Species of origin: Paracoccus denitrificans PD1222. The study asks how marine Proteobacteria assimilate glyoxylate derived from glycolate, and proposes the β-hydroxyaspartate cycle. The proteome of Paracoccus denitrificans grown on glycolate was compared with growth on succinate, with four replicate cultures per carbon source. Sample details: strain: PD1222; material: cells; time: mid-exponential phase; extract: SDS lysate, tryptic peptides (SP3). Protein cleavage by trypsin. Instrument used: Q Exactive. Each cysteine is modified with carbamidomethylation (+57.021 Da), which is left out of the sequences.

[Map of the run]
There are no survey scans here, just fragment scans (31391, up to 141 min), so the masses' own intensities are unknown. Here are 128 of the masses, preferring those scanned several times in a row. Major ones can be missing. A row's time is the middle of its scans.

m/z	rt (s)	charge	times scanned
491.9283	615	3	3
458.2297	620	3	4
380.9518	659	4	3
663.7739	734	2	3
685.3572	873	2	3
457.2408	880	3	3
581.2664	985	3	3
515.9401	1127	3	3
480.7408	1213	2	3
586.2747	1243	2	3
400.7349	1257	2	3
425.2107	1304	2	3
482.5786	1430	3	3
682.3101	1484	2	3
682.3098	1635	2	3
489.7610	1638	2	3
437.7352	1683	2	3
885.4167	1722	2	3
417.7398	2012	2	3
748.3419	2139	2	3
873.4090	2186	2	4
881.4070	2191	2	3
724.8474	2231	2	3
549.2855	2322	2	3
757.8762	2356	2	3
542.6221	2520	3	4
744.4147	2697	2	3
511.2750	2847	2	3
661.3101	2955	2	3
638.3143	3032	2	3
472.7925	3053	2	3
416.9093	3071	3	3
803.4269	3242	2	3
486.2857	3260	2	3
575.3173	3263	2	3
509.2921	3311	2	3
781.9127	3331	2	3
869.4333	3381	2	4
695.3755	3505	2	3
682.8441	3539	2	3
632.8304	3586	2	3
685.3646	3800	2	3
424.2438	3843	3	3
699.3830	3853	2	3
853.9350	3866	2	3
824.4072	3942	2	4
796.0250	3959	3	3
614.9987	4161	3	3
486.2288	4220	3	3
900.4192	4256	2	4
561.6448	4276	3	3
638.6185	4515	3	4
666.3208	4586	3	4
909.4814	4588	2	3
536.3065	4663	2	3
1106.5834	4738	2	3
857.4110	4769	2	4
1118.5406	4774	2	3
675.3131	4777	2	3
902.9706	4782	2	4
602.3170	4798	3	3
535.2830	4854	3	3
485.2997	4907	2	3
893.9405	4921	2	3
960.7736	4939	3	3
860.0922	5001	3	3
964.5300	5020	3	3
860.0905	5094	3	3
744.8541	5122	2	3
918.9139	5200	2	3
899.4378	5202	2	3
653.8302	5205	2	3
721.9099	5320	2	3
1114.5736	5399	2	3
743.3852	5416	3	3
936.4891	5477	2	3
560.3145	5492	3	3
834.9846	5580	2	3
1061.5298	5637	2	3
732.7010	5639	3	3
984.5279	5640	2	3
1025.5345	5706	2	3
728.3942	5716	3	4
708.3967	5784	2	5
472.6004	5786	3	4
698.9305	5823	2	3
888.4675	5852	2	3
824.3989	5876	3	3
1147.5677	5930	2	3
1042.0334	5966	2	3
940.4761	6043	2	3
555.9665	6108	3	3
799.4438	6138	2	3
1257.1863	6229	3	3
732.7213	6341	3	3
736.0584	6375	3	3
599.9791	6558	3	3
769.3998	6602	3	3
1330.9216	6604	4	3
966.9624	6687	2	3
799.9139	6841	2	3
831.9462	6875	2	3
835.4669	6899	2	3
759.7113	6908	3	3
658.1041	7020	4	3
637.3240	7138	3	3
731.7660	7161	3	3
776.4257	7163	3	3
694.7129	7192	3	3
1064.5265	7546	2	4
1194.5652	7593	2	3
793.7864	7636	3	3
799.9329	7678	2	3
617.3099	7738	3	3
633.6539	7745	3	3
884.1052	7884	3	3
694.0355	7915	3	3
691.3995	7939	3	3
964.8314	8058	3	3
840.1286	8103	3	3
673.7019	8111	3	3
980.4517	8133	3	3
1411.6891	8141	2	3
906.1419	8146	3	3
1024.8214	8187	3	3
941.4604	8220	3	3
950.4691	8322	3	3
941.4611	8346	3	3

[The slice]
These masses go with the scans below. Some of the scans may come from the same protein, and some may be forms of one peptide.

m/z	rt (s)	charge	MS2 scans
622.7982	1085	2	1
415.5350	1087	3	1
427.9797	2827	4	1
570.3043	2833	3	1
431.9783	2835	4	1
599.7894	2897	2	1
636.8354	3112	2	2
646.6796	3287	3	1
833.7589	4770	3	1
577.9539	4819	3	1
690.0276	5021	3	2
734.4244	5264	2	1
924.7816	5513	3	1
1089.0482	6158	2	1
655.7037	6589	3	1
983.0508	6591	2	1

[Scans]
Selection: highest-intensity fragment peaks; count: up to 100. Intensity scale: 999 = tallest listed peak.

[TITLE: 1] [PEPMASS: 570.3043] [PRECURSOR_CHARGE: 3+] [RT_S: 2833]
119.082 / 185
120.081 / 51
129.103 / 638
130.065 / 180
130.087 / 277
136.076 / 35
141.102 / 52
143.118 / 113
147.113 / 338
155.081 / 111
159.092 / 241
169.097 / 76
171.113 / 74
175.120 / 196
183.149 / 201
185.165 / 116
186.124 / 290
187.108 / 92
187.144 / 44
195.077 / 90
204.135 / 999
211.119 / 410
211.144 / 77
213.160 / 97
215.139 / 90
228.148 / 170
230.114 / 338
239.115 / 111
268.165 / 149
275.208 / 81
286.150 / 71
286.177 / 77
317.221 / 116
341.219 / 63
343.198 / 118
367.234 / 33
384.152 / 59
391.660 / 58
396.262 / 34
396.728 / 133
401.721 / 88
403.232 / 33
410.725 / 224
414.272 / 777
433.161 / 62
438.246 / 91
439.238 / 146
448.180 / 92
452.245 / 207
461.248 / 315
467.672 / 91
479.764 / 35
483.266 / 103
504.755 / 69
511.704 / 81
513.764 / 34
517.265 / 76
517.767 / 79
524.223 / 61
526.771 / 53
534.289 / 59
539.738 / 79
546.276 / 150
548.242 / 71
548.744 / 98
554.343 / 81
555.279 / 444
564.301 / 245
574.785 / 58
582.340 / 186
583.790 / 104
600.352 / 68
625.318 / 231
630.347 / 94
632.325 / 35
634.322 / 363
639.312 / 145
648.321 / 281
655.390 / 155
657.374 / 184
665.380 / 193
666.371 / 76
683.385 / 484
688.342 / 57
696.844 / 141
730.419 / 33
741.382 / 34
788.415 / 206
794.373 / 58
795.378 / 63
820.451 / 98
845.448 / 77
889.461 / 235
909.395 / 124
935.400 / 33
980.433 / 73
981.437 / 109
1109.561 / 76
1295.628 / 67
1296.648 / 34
Shortlist:
- ARPGTVTHTMGWPLGK | 0.99
Protein: Electron transfer flavoprotein-ubiquinone oxidoreductase (Pden_0425, A1AZ45)
Fragment ions: y1-H2O (129.103), y1-NH3 (130.087), LG-CO internal (143.118), y1 (147.113), PG internal (155.081), immonium W (159.092), LG internal (171.113), PL-CO internal (183.149), y2-H2O (186.124), y2-NH3 (187.108), y2 (204.135), b2-NH3 (211.119), PL internal (211.144), b2 (228.148), TH internal (239.115), PLG internal (268.165), y3 (317.221), y4-H2O (396.262), b8-H2O++ (401.721), b8++ (410.725), y4 (414.272), b9-H2O++ (452.245), b9++ (461.248), b5 (483.266), y9-H2O++ (504.755), y9++ (513.764), b10-H2O++ (517.767), b10++ (526.771), b11-H2O++ (546.276), a6 (554.343), b11++ (555.279), precursor-H2O+++ (564.301), b6 (582.340), y5 (600.352), b12-H2O++ (639.312), b12++ (648.321), a7 (655.390), y6 (657.374), b7-H2O (665.380), b7 (683.385), b13-NH3++ (688.342), b13++ (696.844), y14++ (741.382), y7 (788.415), b8 (820.451), y8 (889.461), b11 (1109.561), b12 (1295.628)
Probable second peptide in the scan: TQLVATLADEMGSDKK, charge 3, m/z 569.63; its peaks: b2 (230.114), y2 (275.208), b3 (343.198), y5 (534.289), y7 (794.373), y8 (909.395), y9 (980.433)

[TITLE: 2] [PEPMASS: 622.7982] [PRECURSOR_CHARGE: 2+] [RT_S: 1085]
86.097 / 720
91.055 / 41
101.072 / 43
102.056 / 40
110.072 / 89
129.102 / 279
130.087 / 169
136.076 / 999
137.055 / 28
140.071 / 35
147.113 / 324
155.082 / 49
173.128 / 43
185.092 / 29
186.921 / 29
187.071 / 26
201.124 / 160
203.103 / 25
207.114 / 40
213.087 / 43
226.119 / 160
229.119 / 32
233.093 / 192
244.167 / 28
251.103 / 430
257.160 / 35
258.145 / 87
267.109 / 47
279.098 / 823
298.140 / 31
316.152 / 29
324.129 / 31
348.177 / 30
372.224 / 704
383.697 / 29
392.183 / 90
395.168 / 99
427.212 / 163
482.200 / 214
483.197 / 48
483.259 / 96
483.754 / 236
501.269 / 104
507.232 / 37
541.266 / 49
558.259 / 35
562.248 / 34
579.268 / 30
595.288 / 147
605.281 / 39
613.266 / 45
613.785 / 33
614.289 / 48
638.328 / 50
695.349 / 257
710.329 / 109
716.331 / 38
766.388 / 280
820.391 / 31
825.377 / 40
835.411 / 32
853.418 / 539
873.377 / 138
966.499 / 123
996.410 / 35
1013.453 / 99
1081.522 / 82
Shortlist:
- YDLSAGHEPQK | 0.99
Protein: Electron transfer flavoprotein-ubiquinone oxidoreductase (Pden_0425, A1AZ45)
Fragment ions: immonium L/I (86.097), immonium Q (101.072), immonium E (102.056), immonium H (110.072), y1-H2O (129.102), y1-NH3 (130.087), immonium Y (136.076), y1 (147.113), LS-CO internal (173.128), LS internal (201.124), PQ internal (226.119), DL internal (229.119), a2 (251.103), y2-H2O (257.160), y2-NH3 (258.145), HE internal (267.109), b2 (279.098), DLS-H2O internal (298.140), DLS internal (316.152), GHE internal (324.129), y6++ (348.177), y3 (372.224), y7++ (383.697), b3 (392.183), AGHE internal (395.168), y8++ (427.212), y4-H2O (483.259), y9++ (483.754), y4 (501.269), y10++ (541.266), precursor-NH3++ (614.289), y5 (638.328), y6 (695.349), y7 (766.388), y8-H2O (835.411), y8 (853.418), b8 (873.377), y9 (966.499), y10 (1081.522)

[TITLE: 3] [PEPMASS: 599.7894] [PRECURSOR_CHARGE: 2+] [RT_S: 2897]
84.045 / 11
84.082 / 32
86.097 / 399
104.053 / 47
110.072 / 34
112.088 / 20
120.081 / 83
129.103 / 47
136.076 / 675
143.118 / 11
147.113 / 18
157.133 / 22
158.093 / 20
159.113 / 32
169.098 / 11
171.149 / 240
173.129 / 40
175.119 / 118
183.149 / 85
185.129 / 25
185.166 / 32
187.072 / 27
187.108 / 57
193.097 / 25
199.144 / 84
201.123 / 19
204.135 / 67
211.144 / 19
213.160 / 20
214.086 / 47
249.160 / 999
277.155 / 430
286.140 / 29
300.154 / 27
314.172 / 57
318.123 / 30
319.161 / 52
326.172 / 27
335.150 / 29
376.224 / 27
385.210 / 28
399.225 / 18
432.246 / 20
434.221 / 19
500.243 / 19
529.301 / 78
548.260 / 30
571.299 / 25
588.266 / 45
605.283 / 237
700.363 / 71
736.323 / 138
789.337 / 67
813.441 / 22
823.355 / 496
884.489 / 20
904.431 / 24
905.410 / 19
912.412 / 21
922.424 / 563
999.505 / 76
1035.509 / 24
Shortlist:
- YIVSMGNVCR | 0.99
Protein: Electron transfer flavoprotein-ubiquinone oxidoreductase (Pden_0425, A1AZ45)
Fragment ions: immonium L/I (86.097), immonium M (104.053), immonium R-NH3 (112.088), immonium Y (136.076), y1-NH3 (158.093), VS-CO internal (159.113), VS-H2O internal (169.098), y1 (175.119), IV-CO internal (185.166), VS internal (187.108), IV internal (213.160), a2 (249.160), b2 (277.155), y2-NH3 (318.123), y2 (335.150), b3 (376.224), y3 (434.221), y4 (548.260), y5 (605.283), y6 (736.323), y7 (823.355), y8 (922.424), y9 (1035.509)

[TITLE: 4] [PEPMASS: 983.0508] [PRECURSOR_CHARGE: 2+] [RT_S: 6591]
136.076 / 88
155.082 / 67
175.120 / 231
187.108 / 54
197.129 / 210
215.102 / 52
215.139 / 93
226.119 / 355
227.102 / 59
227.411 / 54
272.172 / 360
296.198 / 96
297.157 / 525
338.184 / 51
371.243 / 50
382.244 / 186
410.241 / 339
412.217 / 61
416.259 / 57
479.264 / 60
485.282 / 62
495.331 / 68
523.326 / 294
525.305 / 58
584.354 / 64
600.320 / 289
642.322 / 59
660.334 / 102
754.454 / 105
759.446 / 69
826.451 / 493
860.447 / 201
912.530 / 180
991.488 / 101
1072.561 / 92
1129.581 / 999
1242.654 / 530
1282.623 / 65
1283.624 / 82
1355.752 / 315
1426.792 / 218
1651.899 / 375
Shortlist:
- LTVPGAALLGCSAGLVNVPR | 0.99
Protein: Electron transfer flavoprotein-ubiquinone oxidoreductase (Pden_0425, A1AZ45)
Fragment ions: PG internal (155.082), y1 (175.120), b2-H2O (197.129), b2 (215.139), PGA internal (226.119), y2 (272.172), b3-H2O (296.198), PGAA internal (297.157), y3 (371.243), VNVP internal (410.241), y4 (485.282), PGAALL internal (523.326), y5 (584.354), y7 (754.454), y17++ (826.451), y9 (912.530), y10 (1072.561), y11 (1129.581), y12 (1242.654), y13 (1355.752), y14 (1426.792), y17 (1651.899)

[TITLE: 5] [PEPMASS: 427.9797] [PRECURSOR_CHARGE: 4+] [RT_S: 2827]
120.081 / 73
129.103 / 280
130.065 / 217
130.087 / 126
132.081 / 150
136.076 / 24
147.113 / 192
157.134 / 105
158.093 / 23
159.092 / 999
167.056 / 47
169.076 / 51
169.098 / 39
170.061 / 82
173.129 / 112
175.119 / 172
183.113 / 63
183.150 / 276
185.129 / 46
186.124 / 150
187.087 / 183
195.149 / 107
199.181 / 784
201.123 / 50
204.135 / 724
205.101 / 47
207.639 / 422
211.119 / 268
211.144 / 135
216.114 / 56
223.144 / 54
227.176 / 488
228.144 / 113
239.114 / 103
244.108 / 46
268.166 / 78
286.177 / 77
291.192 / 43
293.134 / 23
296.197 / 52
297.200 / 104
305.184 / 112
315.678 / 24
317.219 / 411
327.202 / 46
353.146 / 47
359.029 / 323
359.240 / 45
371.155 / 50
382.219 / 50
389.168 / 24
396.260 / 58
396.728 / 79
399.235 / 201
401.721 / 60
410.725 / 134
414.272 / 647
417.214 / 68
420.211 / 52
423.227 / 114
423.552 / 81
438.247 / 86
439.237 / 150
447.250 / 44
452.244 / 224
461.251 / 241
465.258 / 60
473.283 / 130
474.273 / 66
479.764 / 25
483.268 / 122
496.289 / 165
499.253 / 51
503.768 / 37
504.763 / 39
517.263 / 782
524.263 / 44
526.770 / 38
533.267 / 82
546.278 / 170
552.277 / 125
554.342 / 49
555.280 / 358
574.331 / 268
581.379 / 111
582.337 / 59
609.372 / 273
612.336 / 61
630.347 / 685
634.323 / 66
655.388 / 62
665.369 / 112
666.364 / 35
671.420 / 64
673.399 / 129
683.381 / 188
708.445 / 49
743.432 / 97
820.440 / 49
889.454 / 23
Same neutral mass as scan 1, at another charge and at about the same time. The peaks in common include scan 1's b9++, b10++, b11++, y1, y2, y3, y4 and y8.
Shortlist:
- ARPGTVTHTMGWPLGK | 0.99
Protein: Electron transfer flavoprotein-ubiquinone oxidoreductase (Pden_0425, A1AZ45)
Fragment ions: y1-H2O (129.103), y1-NH3 (130.087), y1 (147.113), immonium W (159.092), y2-H2O (186.124), y2 (204.135), y4++ (207.639), b2-NH3 (211.119), b2 (228.144), PLG internal (268.166), a3 (297.200), y3 (317.219), b4 (382.219), y4-H2O (396.260), b8-H2O++ (401.721), b8++ (410.725), y4 (414.272), b9-H2O++ (452.244), b9++ (461.251), b5-H2O (465.258), b5 (483.268), y9-H2O++ (504.763), b10++ (526.770), b11-H2O++ (546.278), a6 (554.342), b11++ (555.280), b6 (582.337), a7 (655.388), b7-H2O (665.369), b7-NH3 (666.364), b7 (683.381), b8 (820.440), y8 (889.454)
Probable second peptide in the scan: RLEPIVTNAIR, charge 3, m/z 427.93; its peaks: y1 (175.119), y3 (359.240), b3 (399.235), y4 (473.283), b4 (496.289), y5 (574.331), b5 (609.372), y6 (673.399), b6 (708.445)

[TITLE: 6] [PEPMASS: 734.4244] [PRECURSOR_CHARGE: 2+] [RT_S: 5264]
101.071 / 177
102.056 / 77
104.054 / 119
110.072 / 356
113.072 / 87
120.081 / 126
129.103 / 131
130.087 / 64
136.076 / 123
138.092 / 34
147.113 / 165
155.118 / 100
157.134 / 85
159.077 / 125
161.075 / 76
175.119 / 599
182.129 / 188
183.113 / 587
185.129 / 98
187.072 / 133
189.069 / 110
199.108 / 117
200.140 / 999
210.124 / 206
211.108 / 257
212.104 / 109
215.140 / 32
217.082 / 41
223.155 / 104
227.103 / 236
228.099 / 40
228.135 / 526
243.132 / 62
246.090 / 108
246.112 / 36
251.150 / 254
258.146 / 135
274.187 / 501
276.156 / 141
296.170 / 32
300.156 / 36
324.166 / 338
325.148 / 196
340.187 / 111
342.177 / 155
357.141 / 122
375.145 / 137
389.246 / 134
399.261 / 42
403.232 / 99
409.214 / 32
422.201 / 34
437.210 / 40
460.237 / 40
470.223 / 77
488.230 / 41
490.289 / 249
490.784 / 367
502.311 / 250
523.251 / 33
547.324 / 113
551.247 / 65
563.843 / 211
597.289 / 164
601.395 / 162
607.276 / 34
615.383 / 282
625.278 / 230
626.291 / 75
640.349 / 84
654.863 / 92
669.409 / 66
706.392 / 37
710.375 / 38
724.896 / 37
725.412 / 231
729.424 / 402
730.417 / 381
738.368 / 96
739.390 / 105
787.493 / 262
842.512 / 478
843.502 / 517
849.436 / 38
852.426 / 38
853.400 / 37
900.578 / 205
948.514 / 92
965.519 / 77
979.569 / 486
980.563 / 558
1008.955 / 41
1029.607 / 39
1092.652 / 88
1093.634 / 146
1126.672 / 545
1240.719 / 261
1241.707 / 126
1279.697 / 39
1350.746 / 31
Shortlist:
- QVNPELSVVLLEK | 0.99
Protein: Electron transfer flavoprotein-ubiquinone oxidoreductase (Pden_0425, A1AZ45)
Fragment ions: a1 (101.071), immonium E (102.056), y1-H2O (129.103), y1-NH3 (130.087), y1 (147.113), a2 (200.140), b2-H2O (210.124), b2-NH3 (211.108), b2 (228.135), y2-H2O (258.146), y2 (276.156), b3-H2O (324.166), b3-NH3 (325.148), PEL internal (340.187), b3 (342.177), LSVV internal (399.261), b4-NH3 (422.201), b5-NH3 (551.247), y10++ (563.843), y5 (601.395), y7 (787.493), y8 (900.578), b9-H2O (948.514), y10 (1126.672), y11 (1240.719)
Probable second peptide in the scan: GMGELHLDILVDR, charge 2, m/z 734.38; its peaks: y1 (175.119), b2 (189.069), b3 (246.090), y5 (615.383), b6 (625.278), y9 (1093.634), y11 (1279.697)

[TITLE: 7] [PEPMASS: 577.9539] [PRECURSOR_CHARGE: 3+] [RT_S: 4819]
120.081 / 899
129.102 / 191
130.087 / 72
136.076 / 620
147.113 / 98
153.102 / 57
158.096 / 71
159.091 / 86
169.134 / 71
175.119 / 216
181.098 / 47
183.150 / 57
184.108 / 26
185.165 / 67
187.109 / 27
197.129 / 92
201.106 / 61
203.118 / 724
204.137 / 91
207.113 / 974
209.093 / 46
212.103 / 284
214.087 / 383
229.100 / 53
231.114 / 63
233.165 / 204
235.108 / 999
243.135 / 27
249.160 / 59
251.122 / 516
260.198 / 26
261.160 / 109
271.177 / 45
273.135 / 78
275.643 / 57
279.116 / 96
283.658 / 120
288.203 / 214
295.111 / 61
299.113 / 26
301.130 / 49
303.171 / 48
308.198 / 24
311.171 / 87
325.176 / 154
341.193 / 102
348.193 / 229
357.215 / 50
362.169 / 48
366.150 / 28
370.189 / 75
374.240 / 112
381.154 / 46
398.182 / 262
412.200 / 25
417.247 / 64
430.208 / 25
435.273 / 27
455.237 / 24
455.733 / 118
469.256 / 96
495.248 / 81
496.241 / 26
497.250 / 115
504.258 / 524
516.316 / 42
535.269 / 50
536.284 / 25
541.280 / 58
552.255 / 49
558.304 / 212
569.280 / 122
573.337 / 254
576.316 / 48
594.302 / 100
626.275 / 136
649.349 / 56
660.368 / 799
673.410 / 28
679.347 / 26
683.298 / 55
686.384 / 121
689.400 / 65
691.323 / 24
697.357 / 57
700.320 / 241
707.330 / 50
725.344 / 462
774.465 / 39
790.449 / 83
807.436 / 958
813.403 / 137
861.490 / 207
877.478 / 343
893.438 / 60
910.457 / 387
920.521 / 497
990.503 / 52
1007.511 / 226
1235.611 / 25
Shortlist:
- VPNWPMPPLMNNHGK | 0.99
Protein: Electron transfer flavoprotein-ubiquinone oxidoreductase (Pden_0425, A1AZ45)
Fragment ions: y1-H2O (129.102), y1-NH3 (130.087), y1 (147.113), immonium W (159.091), a2 (169.134), y2-NH3 (187.109), b2 (197.129), y2 (204.137), PPL internal (308.198), b3 (311.171), y3 (341.193), NNH internal (366.150), PNW internal (398.182), y4 (455.237), y8++ (455.733), a4 (469.256), b4 (497.250), y9++ (504.258), y5-NH3 (552.255), y5 (569.280), b5 (594.302), PNWPM internal (626.275), y6-NH3 (683.298), y6 (700.320), b6-H2O (707.330), b6 (725.344), y7 (813.403), y8-NH3 (893.438), y8 (910.457), y9 (1007.511), y11 (1235.611)

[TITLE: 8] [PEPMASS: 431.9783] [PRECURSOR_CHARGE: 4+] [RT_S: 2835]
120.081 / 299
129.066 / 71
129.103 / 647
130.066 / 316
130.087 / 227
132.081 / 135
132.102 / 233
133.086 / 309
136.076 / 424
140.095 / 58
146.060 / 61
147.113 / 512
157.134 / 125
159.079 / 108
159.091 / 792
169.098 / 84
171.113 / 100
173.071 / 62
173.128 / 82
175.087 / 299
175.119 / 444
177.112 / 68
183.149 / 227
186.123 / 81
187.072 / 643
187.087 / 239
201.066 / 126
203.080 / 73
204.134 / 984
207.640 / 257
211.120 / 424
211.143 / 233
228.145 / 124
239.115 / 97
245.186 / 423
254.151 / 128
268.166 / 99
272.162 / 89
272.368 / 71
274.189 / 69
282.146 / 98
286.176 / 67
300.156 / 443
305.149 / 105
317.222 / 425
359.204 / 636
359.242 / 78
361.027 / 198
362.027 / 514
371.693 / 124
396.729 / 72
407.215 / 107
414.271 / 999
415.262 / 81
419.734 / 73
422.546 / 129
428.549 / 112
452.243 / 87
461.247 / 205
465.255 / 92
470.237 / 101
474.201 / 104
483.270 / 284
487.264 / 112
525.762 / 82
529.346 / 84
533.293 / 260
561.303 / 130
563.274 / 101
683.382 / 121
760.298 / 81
Compared with scan 1, the neutral mass is about 15.99 Da heavier. Shared peaks include scan 1's b2, b5, b7, b9++, y1, y2, y3 and y4. Moved by the same mass, divided by the ion's charge: that scan's b11++ to 563.274.
Shortlist:
- ARPGTVTHTM[+15.9949]GWPLGK | 0.99
Protein: Electron transfer flavoprotein-ubiquinone oxidoreductase (Pden_0425, A1AZ45)
Fragment ions: y1-H2O (129.103), y1-NH3 (130.087), y1 (147.113), immonium W (159.091), y2-H2O (186.123), y2 (204.134), y4++ (207.640), b2-NH3 (211.120), b2 (228.145), PLG internal (268.166), y3 (317.222), y4 (414.271), b9-H2O++ (452.243), b9++ (461.247), b5-H2O (465.255), b13+++ (470.237), b5 (483.270), b10-H2O++ (525.762), b11++ (563.274), b7 (683.382)

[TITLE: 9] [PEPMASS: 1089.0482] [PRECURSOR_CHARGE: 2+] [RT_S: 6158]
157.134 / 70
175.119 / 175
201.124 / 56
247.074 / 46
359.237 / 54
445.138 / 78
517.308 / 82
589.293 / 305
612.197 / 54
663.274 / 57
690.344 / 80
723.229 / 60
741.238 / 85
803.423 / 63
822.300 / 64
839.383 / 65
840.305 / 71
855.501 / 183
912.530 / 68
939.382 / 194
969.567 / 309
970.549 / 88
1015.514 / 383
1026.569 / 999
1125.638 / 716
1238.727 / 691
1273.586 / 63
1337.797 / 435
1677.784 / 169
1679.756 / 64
Shortlist:
- ESMDYDVVIVGGGPAGLSAAIR | 0.99
Protein: Electron transfer flavoprotein-ubiquinone oxidoreductase (Pden_0425, A1AZ45)
Fragment ions: y1 (175.119), LS internal (201.124), MD internal (247.074), y3 (359.237), b4-H2O (445.138), y5 (517.308), b6-H2O (723.229), b6 (741.238), b7-H2O (822.300), b7 (840.305), y9 (855.501), y10 (912.530), b8 (939.382), y11 (969.567), y21-H2O++ (1015.514), y12 (1026.569), y13 (1125.638), y14 (1238.727), y15 (1337.797)

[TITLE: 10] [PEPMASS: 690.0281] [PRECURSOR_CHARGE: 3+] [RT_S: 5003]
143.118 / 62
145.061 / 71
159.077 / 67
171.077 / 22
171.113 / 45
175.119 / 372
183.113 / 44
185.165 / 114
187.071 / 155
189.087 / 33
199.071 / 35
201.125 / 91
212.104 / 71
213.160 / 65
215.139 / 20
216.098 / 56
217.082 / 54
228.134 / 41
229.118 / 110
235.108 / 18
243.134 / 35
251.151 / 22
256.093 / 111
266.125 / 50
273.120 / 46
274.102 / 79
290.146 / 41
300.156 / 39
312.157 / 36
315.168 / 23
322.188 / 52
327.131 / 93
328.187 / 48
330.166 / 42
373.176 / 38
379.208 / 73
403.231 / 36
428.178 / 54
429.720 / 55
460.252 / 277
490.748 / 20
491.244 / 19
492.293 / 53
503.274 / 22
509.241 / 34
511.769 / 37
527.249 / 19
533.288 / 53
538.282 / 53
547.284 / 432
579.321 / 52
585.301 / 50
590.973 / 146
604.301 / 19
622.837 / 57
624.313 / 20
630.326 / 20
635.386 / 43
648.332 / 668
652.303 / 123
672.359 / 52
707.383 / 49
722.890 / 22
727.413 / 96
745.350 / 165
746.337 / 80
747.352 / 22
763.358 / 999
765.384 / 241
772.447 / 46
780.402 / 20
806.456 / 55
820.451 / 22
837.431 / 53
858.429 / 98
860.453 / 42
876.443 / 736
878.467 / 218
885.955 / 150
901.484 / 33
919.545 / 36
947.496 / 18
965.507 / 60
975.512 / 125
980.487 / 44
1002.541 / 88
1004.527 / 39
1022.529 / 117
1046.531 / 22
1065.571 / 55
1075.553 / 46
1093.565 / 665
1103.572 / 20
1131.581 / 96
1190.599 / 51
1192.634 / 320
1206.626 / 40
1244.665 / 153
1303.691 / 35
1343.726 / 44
Shortlist:
- GSEIGAHILSGAVLDTSGLDR | 0.99
Protein: Electron transfer flavoprotein-ubiquinone oxidoreductase (Pden_0425, A1AZ45)
Fragment ions: IG-CO internal (143.118), b2 (145.061), TS-H2O internal (171.077), IG internal (171.113), y1 (175.119), LS-H2O internal (183.113), VL-CO internal (185.165), TS internal (189.087), SE-H2O internal (199.071), LS internal (201.125), VL internal (213.160), EI-CO internal (215.139), SGA internal (216.098), SE internal (217.082), GAV internal (228.134), LD internal (229.118), EI internal (243.134), HI internal (251.151), b3-H2O (256.093), GAH internal (266.125), y2-NH3 (273.120), b3 (274.102), y2 (290.146), SEI-H2O internal (312.157), SGAV internal (315.168), VLD internal (328.187), SEI internal (330.166), y7-H2O++ (373.176), IGAH internal (379.208), y3 (403.231), y8-H2O++ (429.720), y4 (460.252), b11++ (511.769), b12-H2O++ (538.282), y5 (547.284), a7 (624.313), y6-H2O (630.326), y6 (648.332), b7 (652.303), y7-H2O (745.350), y7-NH3 (746.337), y7 (763.358), b8 (765.384), y8-H2O (858.429), y8 (876.443), b9 (878.467), b10 (965.507), y9 (975.512), b11-H2O (1004.527), b11 (1022.529), a12 (1065.571), b12-H2O (1075.553), b12 (1093.565), y11 (1103.572), y12 (1190.599), b13 (1192.634), y13 (1303.691)
Probable second peptide in the scan: GEIPNDTVLETEHTLVFR, charge 3, m/z 690.69; its peaks: b2 (187.071), b3 (300.156), y2 (322.188), y5 (635.386), y6 (772.447), y7 (901.484), y8 (1002.541), y9 (1131.581), y10 (1244.665), y11 (1343.726)

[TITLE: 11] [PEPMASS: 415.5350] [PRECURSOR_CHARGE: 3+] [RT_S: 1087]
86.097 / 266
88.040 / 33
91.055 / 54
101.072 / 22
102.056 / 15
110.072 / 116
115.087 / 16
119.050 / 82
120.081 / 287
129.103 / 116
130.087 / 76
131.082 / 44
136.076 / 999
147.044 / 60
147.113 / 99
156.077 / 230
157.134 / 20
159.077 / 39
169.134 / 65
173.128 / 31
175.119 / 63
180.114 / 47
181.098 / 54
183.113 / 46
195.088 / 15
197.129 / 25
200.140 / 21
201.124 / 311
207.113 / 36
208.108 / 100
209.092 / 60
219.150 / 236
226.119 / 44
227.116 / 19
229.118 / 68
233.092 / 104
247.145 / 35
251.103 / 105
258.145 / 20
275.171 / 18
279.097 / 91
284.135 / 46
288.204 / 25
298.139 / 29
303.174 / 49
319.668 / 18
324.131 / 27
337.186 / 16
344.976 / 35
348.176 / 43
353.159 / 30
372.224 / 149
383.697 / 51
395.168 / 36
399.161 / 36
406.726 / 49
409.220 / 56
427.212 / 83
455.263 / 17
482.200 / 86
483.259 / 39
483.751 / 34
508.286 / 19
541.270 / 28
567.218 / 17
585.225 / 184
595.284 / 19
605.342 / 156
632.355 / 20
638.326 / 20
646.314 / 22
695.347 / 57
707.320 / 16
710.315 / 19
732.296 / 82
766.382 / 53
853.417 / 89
The same neutral mass as scan 2, in a different charge state and at about the same time. Shared peaks include scan 2's y6, y6++, y7, y7++, y8, y8++, y9++ and y10++.
Shortlist:
- YDLSAGHEPQK | 0.99
Protein: Electron transfer flavoprotein-ubiquinone oxidoreductase (Pden_0425, A1AZ45)
Fragment ions: immonium L/I (86.097), immonium D (88.040), immonium Q (101.072), immonium E (102.056), immonium H (110.072), y1-H2O (129.103), y1-NH3 (130.087), SA-CO internal (131.082), immonium Y (136.076), y1 (147.113), SA internal (159.077), LS-CO internal (173.128), LS-H2O internal (183.113), GH internal (195.088), LS internal (201.124), PQ internal (226.119), DL internal (229.118), a2 (251.103), y2-NH3 (258.145), y2 (275.171), b2 (279.097), y5++ (319.668), GHE internal (324.131), y6++ (348.176), SAGH internal (353.159), y3 (372.224), y7++ (383.697), AGHE internal (395.168), y8++ (427.212), y4-H2O (483.259), y9++ (483.751), y10++ (541.270), y5 (638.326), y6 (695.347), y7 (766.382), y8 (853.417)

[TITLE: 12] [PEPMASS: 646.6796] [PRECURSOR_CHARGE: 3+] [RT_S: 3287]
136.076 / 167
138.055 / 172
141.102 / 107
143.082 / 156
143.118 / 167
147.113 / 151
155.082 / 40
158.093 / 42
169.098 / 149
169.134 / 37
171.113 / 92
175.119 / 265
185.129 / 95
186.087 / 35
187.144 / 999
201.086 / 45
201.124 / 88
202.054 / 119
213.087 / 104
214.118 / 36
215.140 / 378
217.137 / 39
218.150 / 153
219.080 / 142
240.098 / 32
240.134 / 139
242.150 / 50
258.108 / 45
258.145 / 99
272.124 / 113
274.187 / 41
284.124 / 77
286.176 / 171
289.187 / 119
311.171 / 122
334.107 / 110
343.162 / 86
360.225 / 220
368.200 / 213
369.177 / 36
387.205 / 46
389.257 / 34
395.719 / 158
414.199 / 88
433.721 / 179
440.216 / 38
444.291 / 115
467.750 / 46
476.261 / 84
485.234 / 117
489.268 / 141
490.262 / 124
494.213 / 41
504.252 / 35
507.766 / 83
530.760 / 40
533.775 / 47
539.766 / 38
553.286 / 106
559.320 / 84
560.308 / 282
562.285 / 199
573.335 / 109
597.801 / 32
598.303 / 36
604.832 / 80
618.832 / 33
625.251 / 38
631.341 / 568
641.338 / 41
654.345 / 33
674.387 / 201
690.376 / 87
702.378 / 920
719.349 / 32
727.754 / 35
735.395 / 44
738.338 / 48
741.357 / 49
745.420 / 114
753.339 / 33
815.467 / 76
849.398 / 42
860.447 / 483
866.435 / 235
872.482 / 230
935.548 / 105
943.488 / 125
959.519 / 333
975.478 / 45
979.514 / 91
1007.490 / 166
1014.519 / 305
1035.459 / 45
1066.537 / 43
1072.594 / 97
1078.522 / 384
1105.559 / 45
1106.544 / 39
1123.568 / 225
Shortlist:
- IKGNHNAMLSGIAAAEAAAK | 0.98
Protein: Electron transfer flavoprotein-ubiquinone oxidoreductase (Pden_0425, A1AZ45)
Fragment ions: b3-H2O++ (141.102), y1 (147.113), y2-NH3 (201.124), AAA internal (214.118), y2 (218.150), LSG-H2O internal (240.134), GIA internal (242.150), LSG internal (258.145), AAE internal (272.124), y3 (289.187), AAAE internal (343.162), y4 (360.225), b7++ (368.200), b8++ (433.721), y5 (489.268), b9++ (490.262), b10++ (533.775), b11-H2O++ (553.286), y6 (560.308), b11++ (562.285), b12++ (618.832), y7 (631.341), b13++ (654.345), y8 (702.378), b7 (735.395), y9 (815.467), b8-NH3 (849.398), b8 (866.435), y10 (872.482), y11 (959.519), b9 (979.514), b10 (1066.537), y12 (1072.594), b11-H2O (1105.559), b11-NH3 (1106.544), b11 (1123.568)

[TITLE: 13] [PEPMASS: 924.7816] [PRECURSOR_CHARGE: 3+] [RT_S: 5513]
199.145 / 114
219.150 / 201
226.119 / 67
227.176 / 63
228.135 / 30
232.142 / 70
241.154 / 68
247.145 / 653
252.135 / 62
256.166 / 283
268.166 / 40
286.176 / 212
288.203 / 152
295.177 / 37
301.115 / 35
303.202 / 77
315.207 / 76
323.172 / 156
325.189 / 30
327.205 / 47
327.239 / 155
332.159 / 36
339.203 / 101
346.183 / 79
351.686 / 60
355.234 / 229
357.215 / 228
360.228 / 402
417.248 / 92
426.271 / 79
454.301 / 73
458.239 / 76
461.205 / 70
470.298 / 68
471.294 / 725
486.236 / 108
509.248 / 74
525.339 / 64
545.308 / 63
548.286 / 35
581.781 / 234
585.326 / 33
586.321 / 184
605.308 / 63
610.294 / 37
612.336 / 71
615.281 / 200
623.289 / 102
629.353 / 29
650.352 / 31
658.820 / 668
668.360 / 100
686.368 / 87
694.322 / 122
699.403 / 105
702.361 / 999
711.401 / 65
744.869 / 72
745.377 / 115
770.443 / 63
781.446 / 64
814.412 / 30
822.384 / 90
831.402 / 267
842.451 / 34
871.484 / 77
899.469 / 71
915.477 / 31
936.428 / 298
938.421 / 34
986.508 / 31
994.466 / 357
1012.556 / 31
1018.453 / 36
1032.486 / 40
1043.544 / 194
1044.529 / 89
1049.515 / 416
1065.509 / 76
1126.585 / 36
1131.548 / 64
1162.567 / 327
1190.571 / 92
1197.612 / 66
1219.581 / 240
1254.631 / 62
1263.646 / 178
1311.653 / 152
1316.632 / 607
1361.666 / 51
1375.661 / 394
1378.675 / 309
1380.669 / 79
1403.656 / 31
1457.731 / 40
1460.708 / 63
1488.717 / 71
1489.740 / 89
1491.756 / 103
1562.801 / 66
Shortlist:
- VVGVVAGEMGLNADGSPGPAYEPGMELR | 0.99
Protein: Electron transfer flavoprotein-ubiquinone oxidoreductase (Pden_0425, A1AZ45)
Fragment ions: b2 (199.145), GPA internal (226.119), VAG internal (228.135), PGP internal (252.135), b3 (256.166), y2 (288.203), NAD internal (301.115), PGPA internal (323.172), GVVA internal (327.205), a4 (327.239), PAY internal (332.159), y6++ (351.686), b4 (355.234), y3 (417.248), b5 (454.301), PAYE internal (461.205), PGPAY internal (486.236), b6 (525.339), y4 (548.286), y10++ (581.781), y5 (605.308), y11++ (610.294), PGPAYE internal (615.281), y12++ (658.820), y6 (702.361), b8 (711.401), y7 (831.402), b9 (842.451), b10 (899.469), y8 (994.466), b11 (1012.556), y9 (1065.509), b12 (1126.585), y10 (1162.567), b13 (1197.612), y11 (1219.581), y12 (1316.632), y13 (1403.656), y14 (1460.708)
Probable second peptide in the scan: TAIALDTILNQANYNGR, charge 2, m/z 924.48; its peaks: y2 (232.142), b3 (286.176), y3 (346.183), b4 (357.215), b5 (470.298), y4 (509.248), b6 (585.326), y5 (623.289), b7 (686.368), y7 (822.384), y8 (936.428), y9 (1049.515), y11 (1263.646), y12 (1378.675), y13 (1491.756), y14 (1562.801)

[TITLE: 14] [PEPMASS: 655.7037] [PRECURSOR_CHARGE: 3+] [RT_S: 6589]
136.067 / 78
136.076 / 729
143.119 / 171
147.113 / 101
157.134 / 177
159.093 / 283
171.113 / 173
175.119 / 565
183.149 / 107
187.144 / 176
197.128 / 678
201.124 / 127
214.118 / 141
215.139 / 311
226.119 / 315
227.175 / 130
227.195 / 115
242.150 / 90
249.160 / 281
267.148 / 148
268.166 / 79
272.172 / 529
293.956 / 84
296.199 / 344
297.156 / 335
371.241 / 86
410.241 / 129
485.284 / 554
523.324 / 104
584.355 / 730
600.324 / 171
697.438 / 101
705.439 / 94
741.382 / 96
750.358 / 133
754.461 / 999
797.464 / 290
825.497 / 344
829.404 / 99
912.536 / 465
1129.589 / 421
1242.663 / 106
Same neutral mass as scan 4, in a different charge state and at about the same time. Recurring here: scan 4's y2, y3, y4, y5, y7, y9, y11 and y12.
Shortlist:
- LTVPGAALLGCSAGLVNVPR | 0.99
Protein: Electron transfer flavoprotein-ubiquinone oxidoreductase (Pden_0425, A1AZ45)
Fragment ions: LG-CO internal (143.119), LG internal (171.113), y1 (175.119), a2 (187.144), b2-H2O (197.128), TV internal (201.124), VN internal (214.118), b2 (215.139), PGA internal (226.119), LL internal (227.175), AGL internal (242.150), y2 (272.172), b3-H2O (296.199), PGAA internal (297.156), y3 (371.241), VNVP internal (410.241), y4 (485.284), PGAALL internal (523.324), y5 (584.355), y6 (697.438), b8-H2O (705.439), y7 (754.461), y8 (825.497), y9 (912.536), y11 (1129.589), y12 (1242.663)

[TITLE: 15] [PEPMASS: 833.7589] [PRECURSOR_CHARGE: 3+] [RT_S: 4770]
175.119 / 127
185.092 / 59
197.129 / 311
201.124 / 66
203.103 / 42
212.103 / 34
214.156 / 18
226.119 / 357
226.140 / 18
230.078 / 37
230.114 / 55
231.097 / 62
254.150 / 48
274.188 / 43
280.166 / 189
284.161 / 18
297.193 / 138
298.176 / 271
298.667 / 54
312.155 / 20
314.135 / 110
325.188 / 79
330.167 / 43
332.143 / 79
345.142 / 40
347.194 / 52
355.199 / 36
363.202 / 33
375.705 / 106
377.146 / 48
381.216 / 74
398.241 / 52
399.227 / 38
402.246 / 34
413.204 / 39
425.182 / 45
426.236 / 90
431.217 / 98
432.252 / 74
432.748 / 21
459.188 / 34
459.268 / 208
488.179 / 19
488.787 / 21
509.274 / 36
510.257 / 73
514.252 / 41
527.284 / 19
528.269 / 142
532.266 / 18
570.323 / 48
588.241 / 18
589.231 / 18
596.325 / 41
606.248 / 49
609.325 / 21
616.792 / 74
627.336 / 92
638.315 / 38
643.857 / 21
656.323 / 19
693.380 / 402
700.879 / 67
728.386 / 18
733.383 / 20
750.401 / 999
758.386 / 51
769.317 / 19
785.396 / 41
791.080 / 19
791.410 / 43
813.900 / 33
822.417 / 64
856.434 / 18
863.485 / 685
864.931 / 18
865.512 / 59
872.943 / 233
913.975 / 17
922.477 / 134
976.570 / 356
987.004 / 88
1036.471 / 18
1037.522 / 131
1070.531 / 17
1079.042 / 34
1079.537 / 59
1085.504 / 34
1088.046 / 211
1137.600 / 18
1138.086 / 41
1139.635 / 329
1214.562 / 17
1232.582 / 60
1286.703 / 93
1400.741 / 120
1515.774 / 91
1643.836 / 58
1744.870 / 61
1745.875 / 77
Shortlist:
- GAPVTTEVTQDNFYILGPHGQVR | 0.99
Protein: Electron transfer flavoprotein-ubiquinone oxidoreductase (Pden_0425, A1AZ45)
Fragment ions: y1 (175.119), TT-H2O internal (185.092), PV internal (197.129), VT internal (201.124), TT internal (203.103), TQ-H2O internal (212.103), b3 (226.119), DN internal (230.078), TQ internal (230.114), TE internal (231.097), y2 (274.188), PVT-H2O internal (280.166), a4 (297.193), PVT internal (298.176), y5++ (298.667), TEV-H2O internal (312.155), TTE-H2O internal (314.135), b4 (325.188), TEV internal (330.167), TTE internal (332.143), TQD internal (345.142), y6++ (347.194), y7++ (375.705), DNF internal (377.146), a5 (398.241), PVTT internal (399.227), y3 (402.246), NFY internal (425.182), b5 (426.236), VTTE internal (431.217), y8++ (432.252), TQDN internal (459.188), y4 (459.268), y9++ (488.787), b6-H2O (509.274), b6 (527.284), PVTTE internal (528.269), y10++ (570.323), y5 (596.325), PVTTEV internal (627.336), b7-H2O (638.315), y11++ (643.857), b7 (656.323), y6 (693.380), y12++ (700.879), y7-NH3 (733.383), y7 (750.401), y13++ (758.386), y14-NH3++ (813.900), y14++ (822.417), b9 (856.434), y8 (863.485), y15++ (872.943), y16++ (922.477), y9 (976.570), y17++ (987.004), y18++ (1037.522), y19-H2O++ (1079.042), y19-NH3++ (1079.537), y19++ (1088.046), y10 (1139.635), y11 (1286.703), y12 (1400.741), y13 (1515.774), y14 (1643.836), y15 (1744.870), y15 iso1 (1745.875)

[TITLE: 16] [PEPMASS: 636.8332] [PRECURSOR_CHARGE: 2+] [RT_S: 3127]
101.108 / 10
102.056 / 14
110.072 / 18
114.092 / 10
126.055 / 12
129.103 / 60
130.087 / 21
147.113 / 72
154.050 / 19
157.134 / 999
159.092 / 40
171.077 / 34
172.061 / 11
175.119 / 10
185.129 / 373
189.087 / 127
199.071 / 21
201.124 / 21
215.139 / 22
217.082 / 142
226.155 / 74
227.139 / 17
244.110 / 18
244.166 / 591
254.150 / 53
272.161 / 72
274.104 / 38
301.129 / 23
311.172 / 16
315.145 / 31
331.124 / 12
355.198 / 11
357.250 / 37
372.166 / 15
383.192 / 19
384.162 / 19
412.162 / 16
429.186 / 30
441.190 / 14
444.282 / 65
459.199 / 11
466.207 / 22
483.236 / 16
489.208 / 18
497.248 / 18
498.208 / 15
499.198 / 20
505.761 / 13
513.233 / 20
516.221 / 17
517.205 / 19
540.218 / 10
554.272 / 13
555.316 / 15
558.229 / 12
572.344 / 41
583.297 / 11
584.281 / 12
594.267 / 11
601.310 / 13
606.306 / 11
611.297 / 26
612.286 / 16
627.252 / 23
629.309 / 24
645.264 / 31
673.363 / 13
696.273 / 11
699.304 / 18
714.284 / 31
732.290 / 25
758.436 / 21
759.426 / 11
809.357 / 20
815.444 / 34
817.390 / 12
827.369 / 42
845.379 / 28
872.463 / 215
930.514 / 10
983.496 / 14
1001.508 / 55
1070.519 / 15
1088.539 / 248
Shortlist:
- AISEGGWQSIPK | 0.99
Protein: Electron transfer flavoprotein-ubiquinone oxidoreductase (Pden_0425, A1AZ45)
Fragment ions: immonium K (101.108), immonium E (102.056), y1-H2O (129.103), y1-NH3 (130.087), y1 (147.113), a2 (157.134), immonium W (159.092), b2 (185.129), SE-CO internal (189.087), SE-H2O internal (199.071), IS internal (201.124), SE internal (217.082), y2-H2O (226.155), y2-NH3 (227.139), GW internal (244.110), y2 (244.166), b3-H2O (254.150), b3 (272.161), SEG internal (274.104), GGW internal (301.129), WQ internal (315.145), SEGG internal (331.124), y3 (357.250), GWQ internal (372.166), b4-H2O (383.192), GGWQ internal (429.186), y4 (444.282), GWQS internal (459.199), y5-NH3 (555.316), y5 (572.344), y11++ (601.310), y7 (815.444), y8 (872.463), y9-H2O (983.496), y9 (1001.508), y10-H2O (1070.519), y10 (1088.539)

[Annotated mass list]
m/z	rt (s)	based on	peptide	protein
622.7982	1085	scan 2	YDLSAGHEPQK	Electron transfer flavoprotein-ubiquinone oxidoreductase (A1AZ45)
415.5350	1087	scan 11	YDLSAGHEPQK	Electron transfer flavoprotein-ubiquinone oxidoreductase (A1AZ45)
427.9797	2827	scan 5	ARPGTVTHTMGWPLGK	Electron transfer flavoprotein-ubiquinone oxidoreductase (A1AZ45)
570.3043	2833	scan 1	ARPGTVTHTMGWPLGK	Electron transfer flavoprotein-ubiquinone oxidoreductase (A1AZ45)
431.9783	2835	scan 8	ARPGTVTHTM[+15.9949]GWPLGK	Electron transfer flavoprotein-ubiquinone oxidoreductase (A1AZ45)
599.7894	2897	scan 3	YIVSMGNVCR	Electron transfer flavoprotein-ubiquinone oxidoreductase (A1AZ45)
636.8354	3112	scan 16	AISEGGWQSIPK	Electron transfer flavoprotein-ubiquinone oxidoreductase (A1AZ45)
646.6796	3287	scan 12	IKGNHNAMLSGIAAAEAAAK	Electron transfer flavoprotein-ubiquinone oxidoreductase (A1AZ45)
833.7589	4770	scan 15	GAPVTTEVTQDNFYILGPHGQVR	Electron transfer flavoprotein-ubiquinone oxidoreductase (A1AZ45)
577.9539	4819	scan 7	VPNWPMPPLMNNHGK	Electron transfer flavoprotein-ubiquinone oxidoreductase (A1AZ45)
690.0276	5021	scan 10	GSEIGAHILSGAVLDTSGLDR	Electron transfer flavoprotein-ubiquinone oxidoreductase (A1AZ45)
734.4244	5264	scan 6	QVNPELSVVLLEK	Electron transfer flavoprotein-ubiquinone oxidoreductase (A1AZ45)
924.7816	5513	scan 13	VVGVVAGEMGLNADGSPGPAYEPGMELR	Electron transfer flavoprotein-ubiquinone oxidoreductase (A1AZ45)
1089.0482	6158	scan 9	ESMDYDVVIVGGGPAGLSAAIR	Electron transfer flavoprotein-ubiquinone oxidoreductase (A1AZ45)
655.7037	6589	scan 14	LTVPGAALLGCSAGLVNVPR	Electron transfer flavoprotein-ubiquinone oxidoreductase (A1AZ45)
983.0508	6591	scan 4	LTVPGAALLGCSAGLVNVPR	Electron transfer flavoprotein-ubiquinone oxidoreductase (A1AZ45)

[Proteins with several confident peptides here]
- Scans 1, 2, 3, 4, 5, 6, 7, 8, 9, 10, 11, 12, 13, 14, 15 and 16: 12 peptides of Electron transfer flavoprotein-ubiquinone oxidoreductase (Pden_0425, A1AZ45). These scans cover residues 7-28, 31-64, 73-120, 149-176, 198-208, 224-239 and 301-352 of its 548 residues.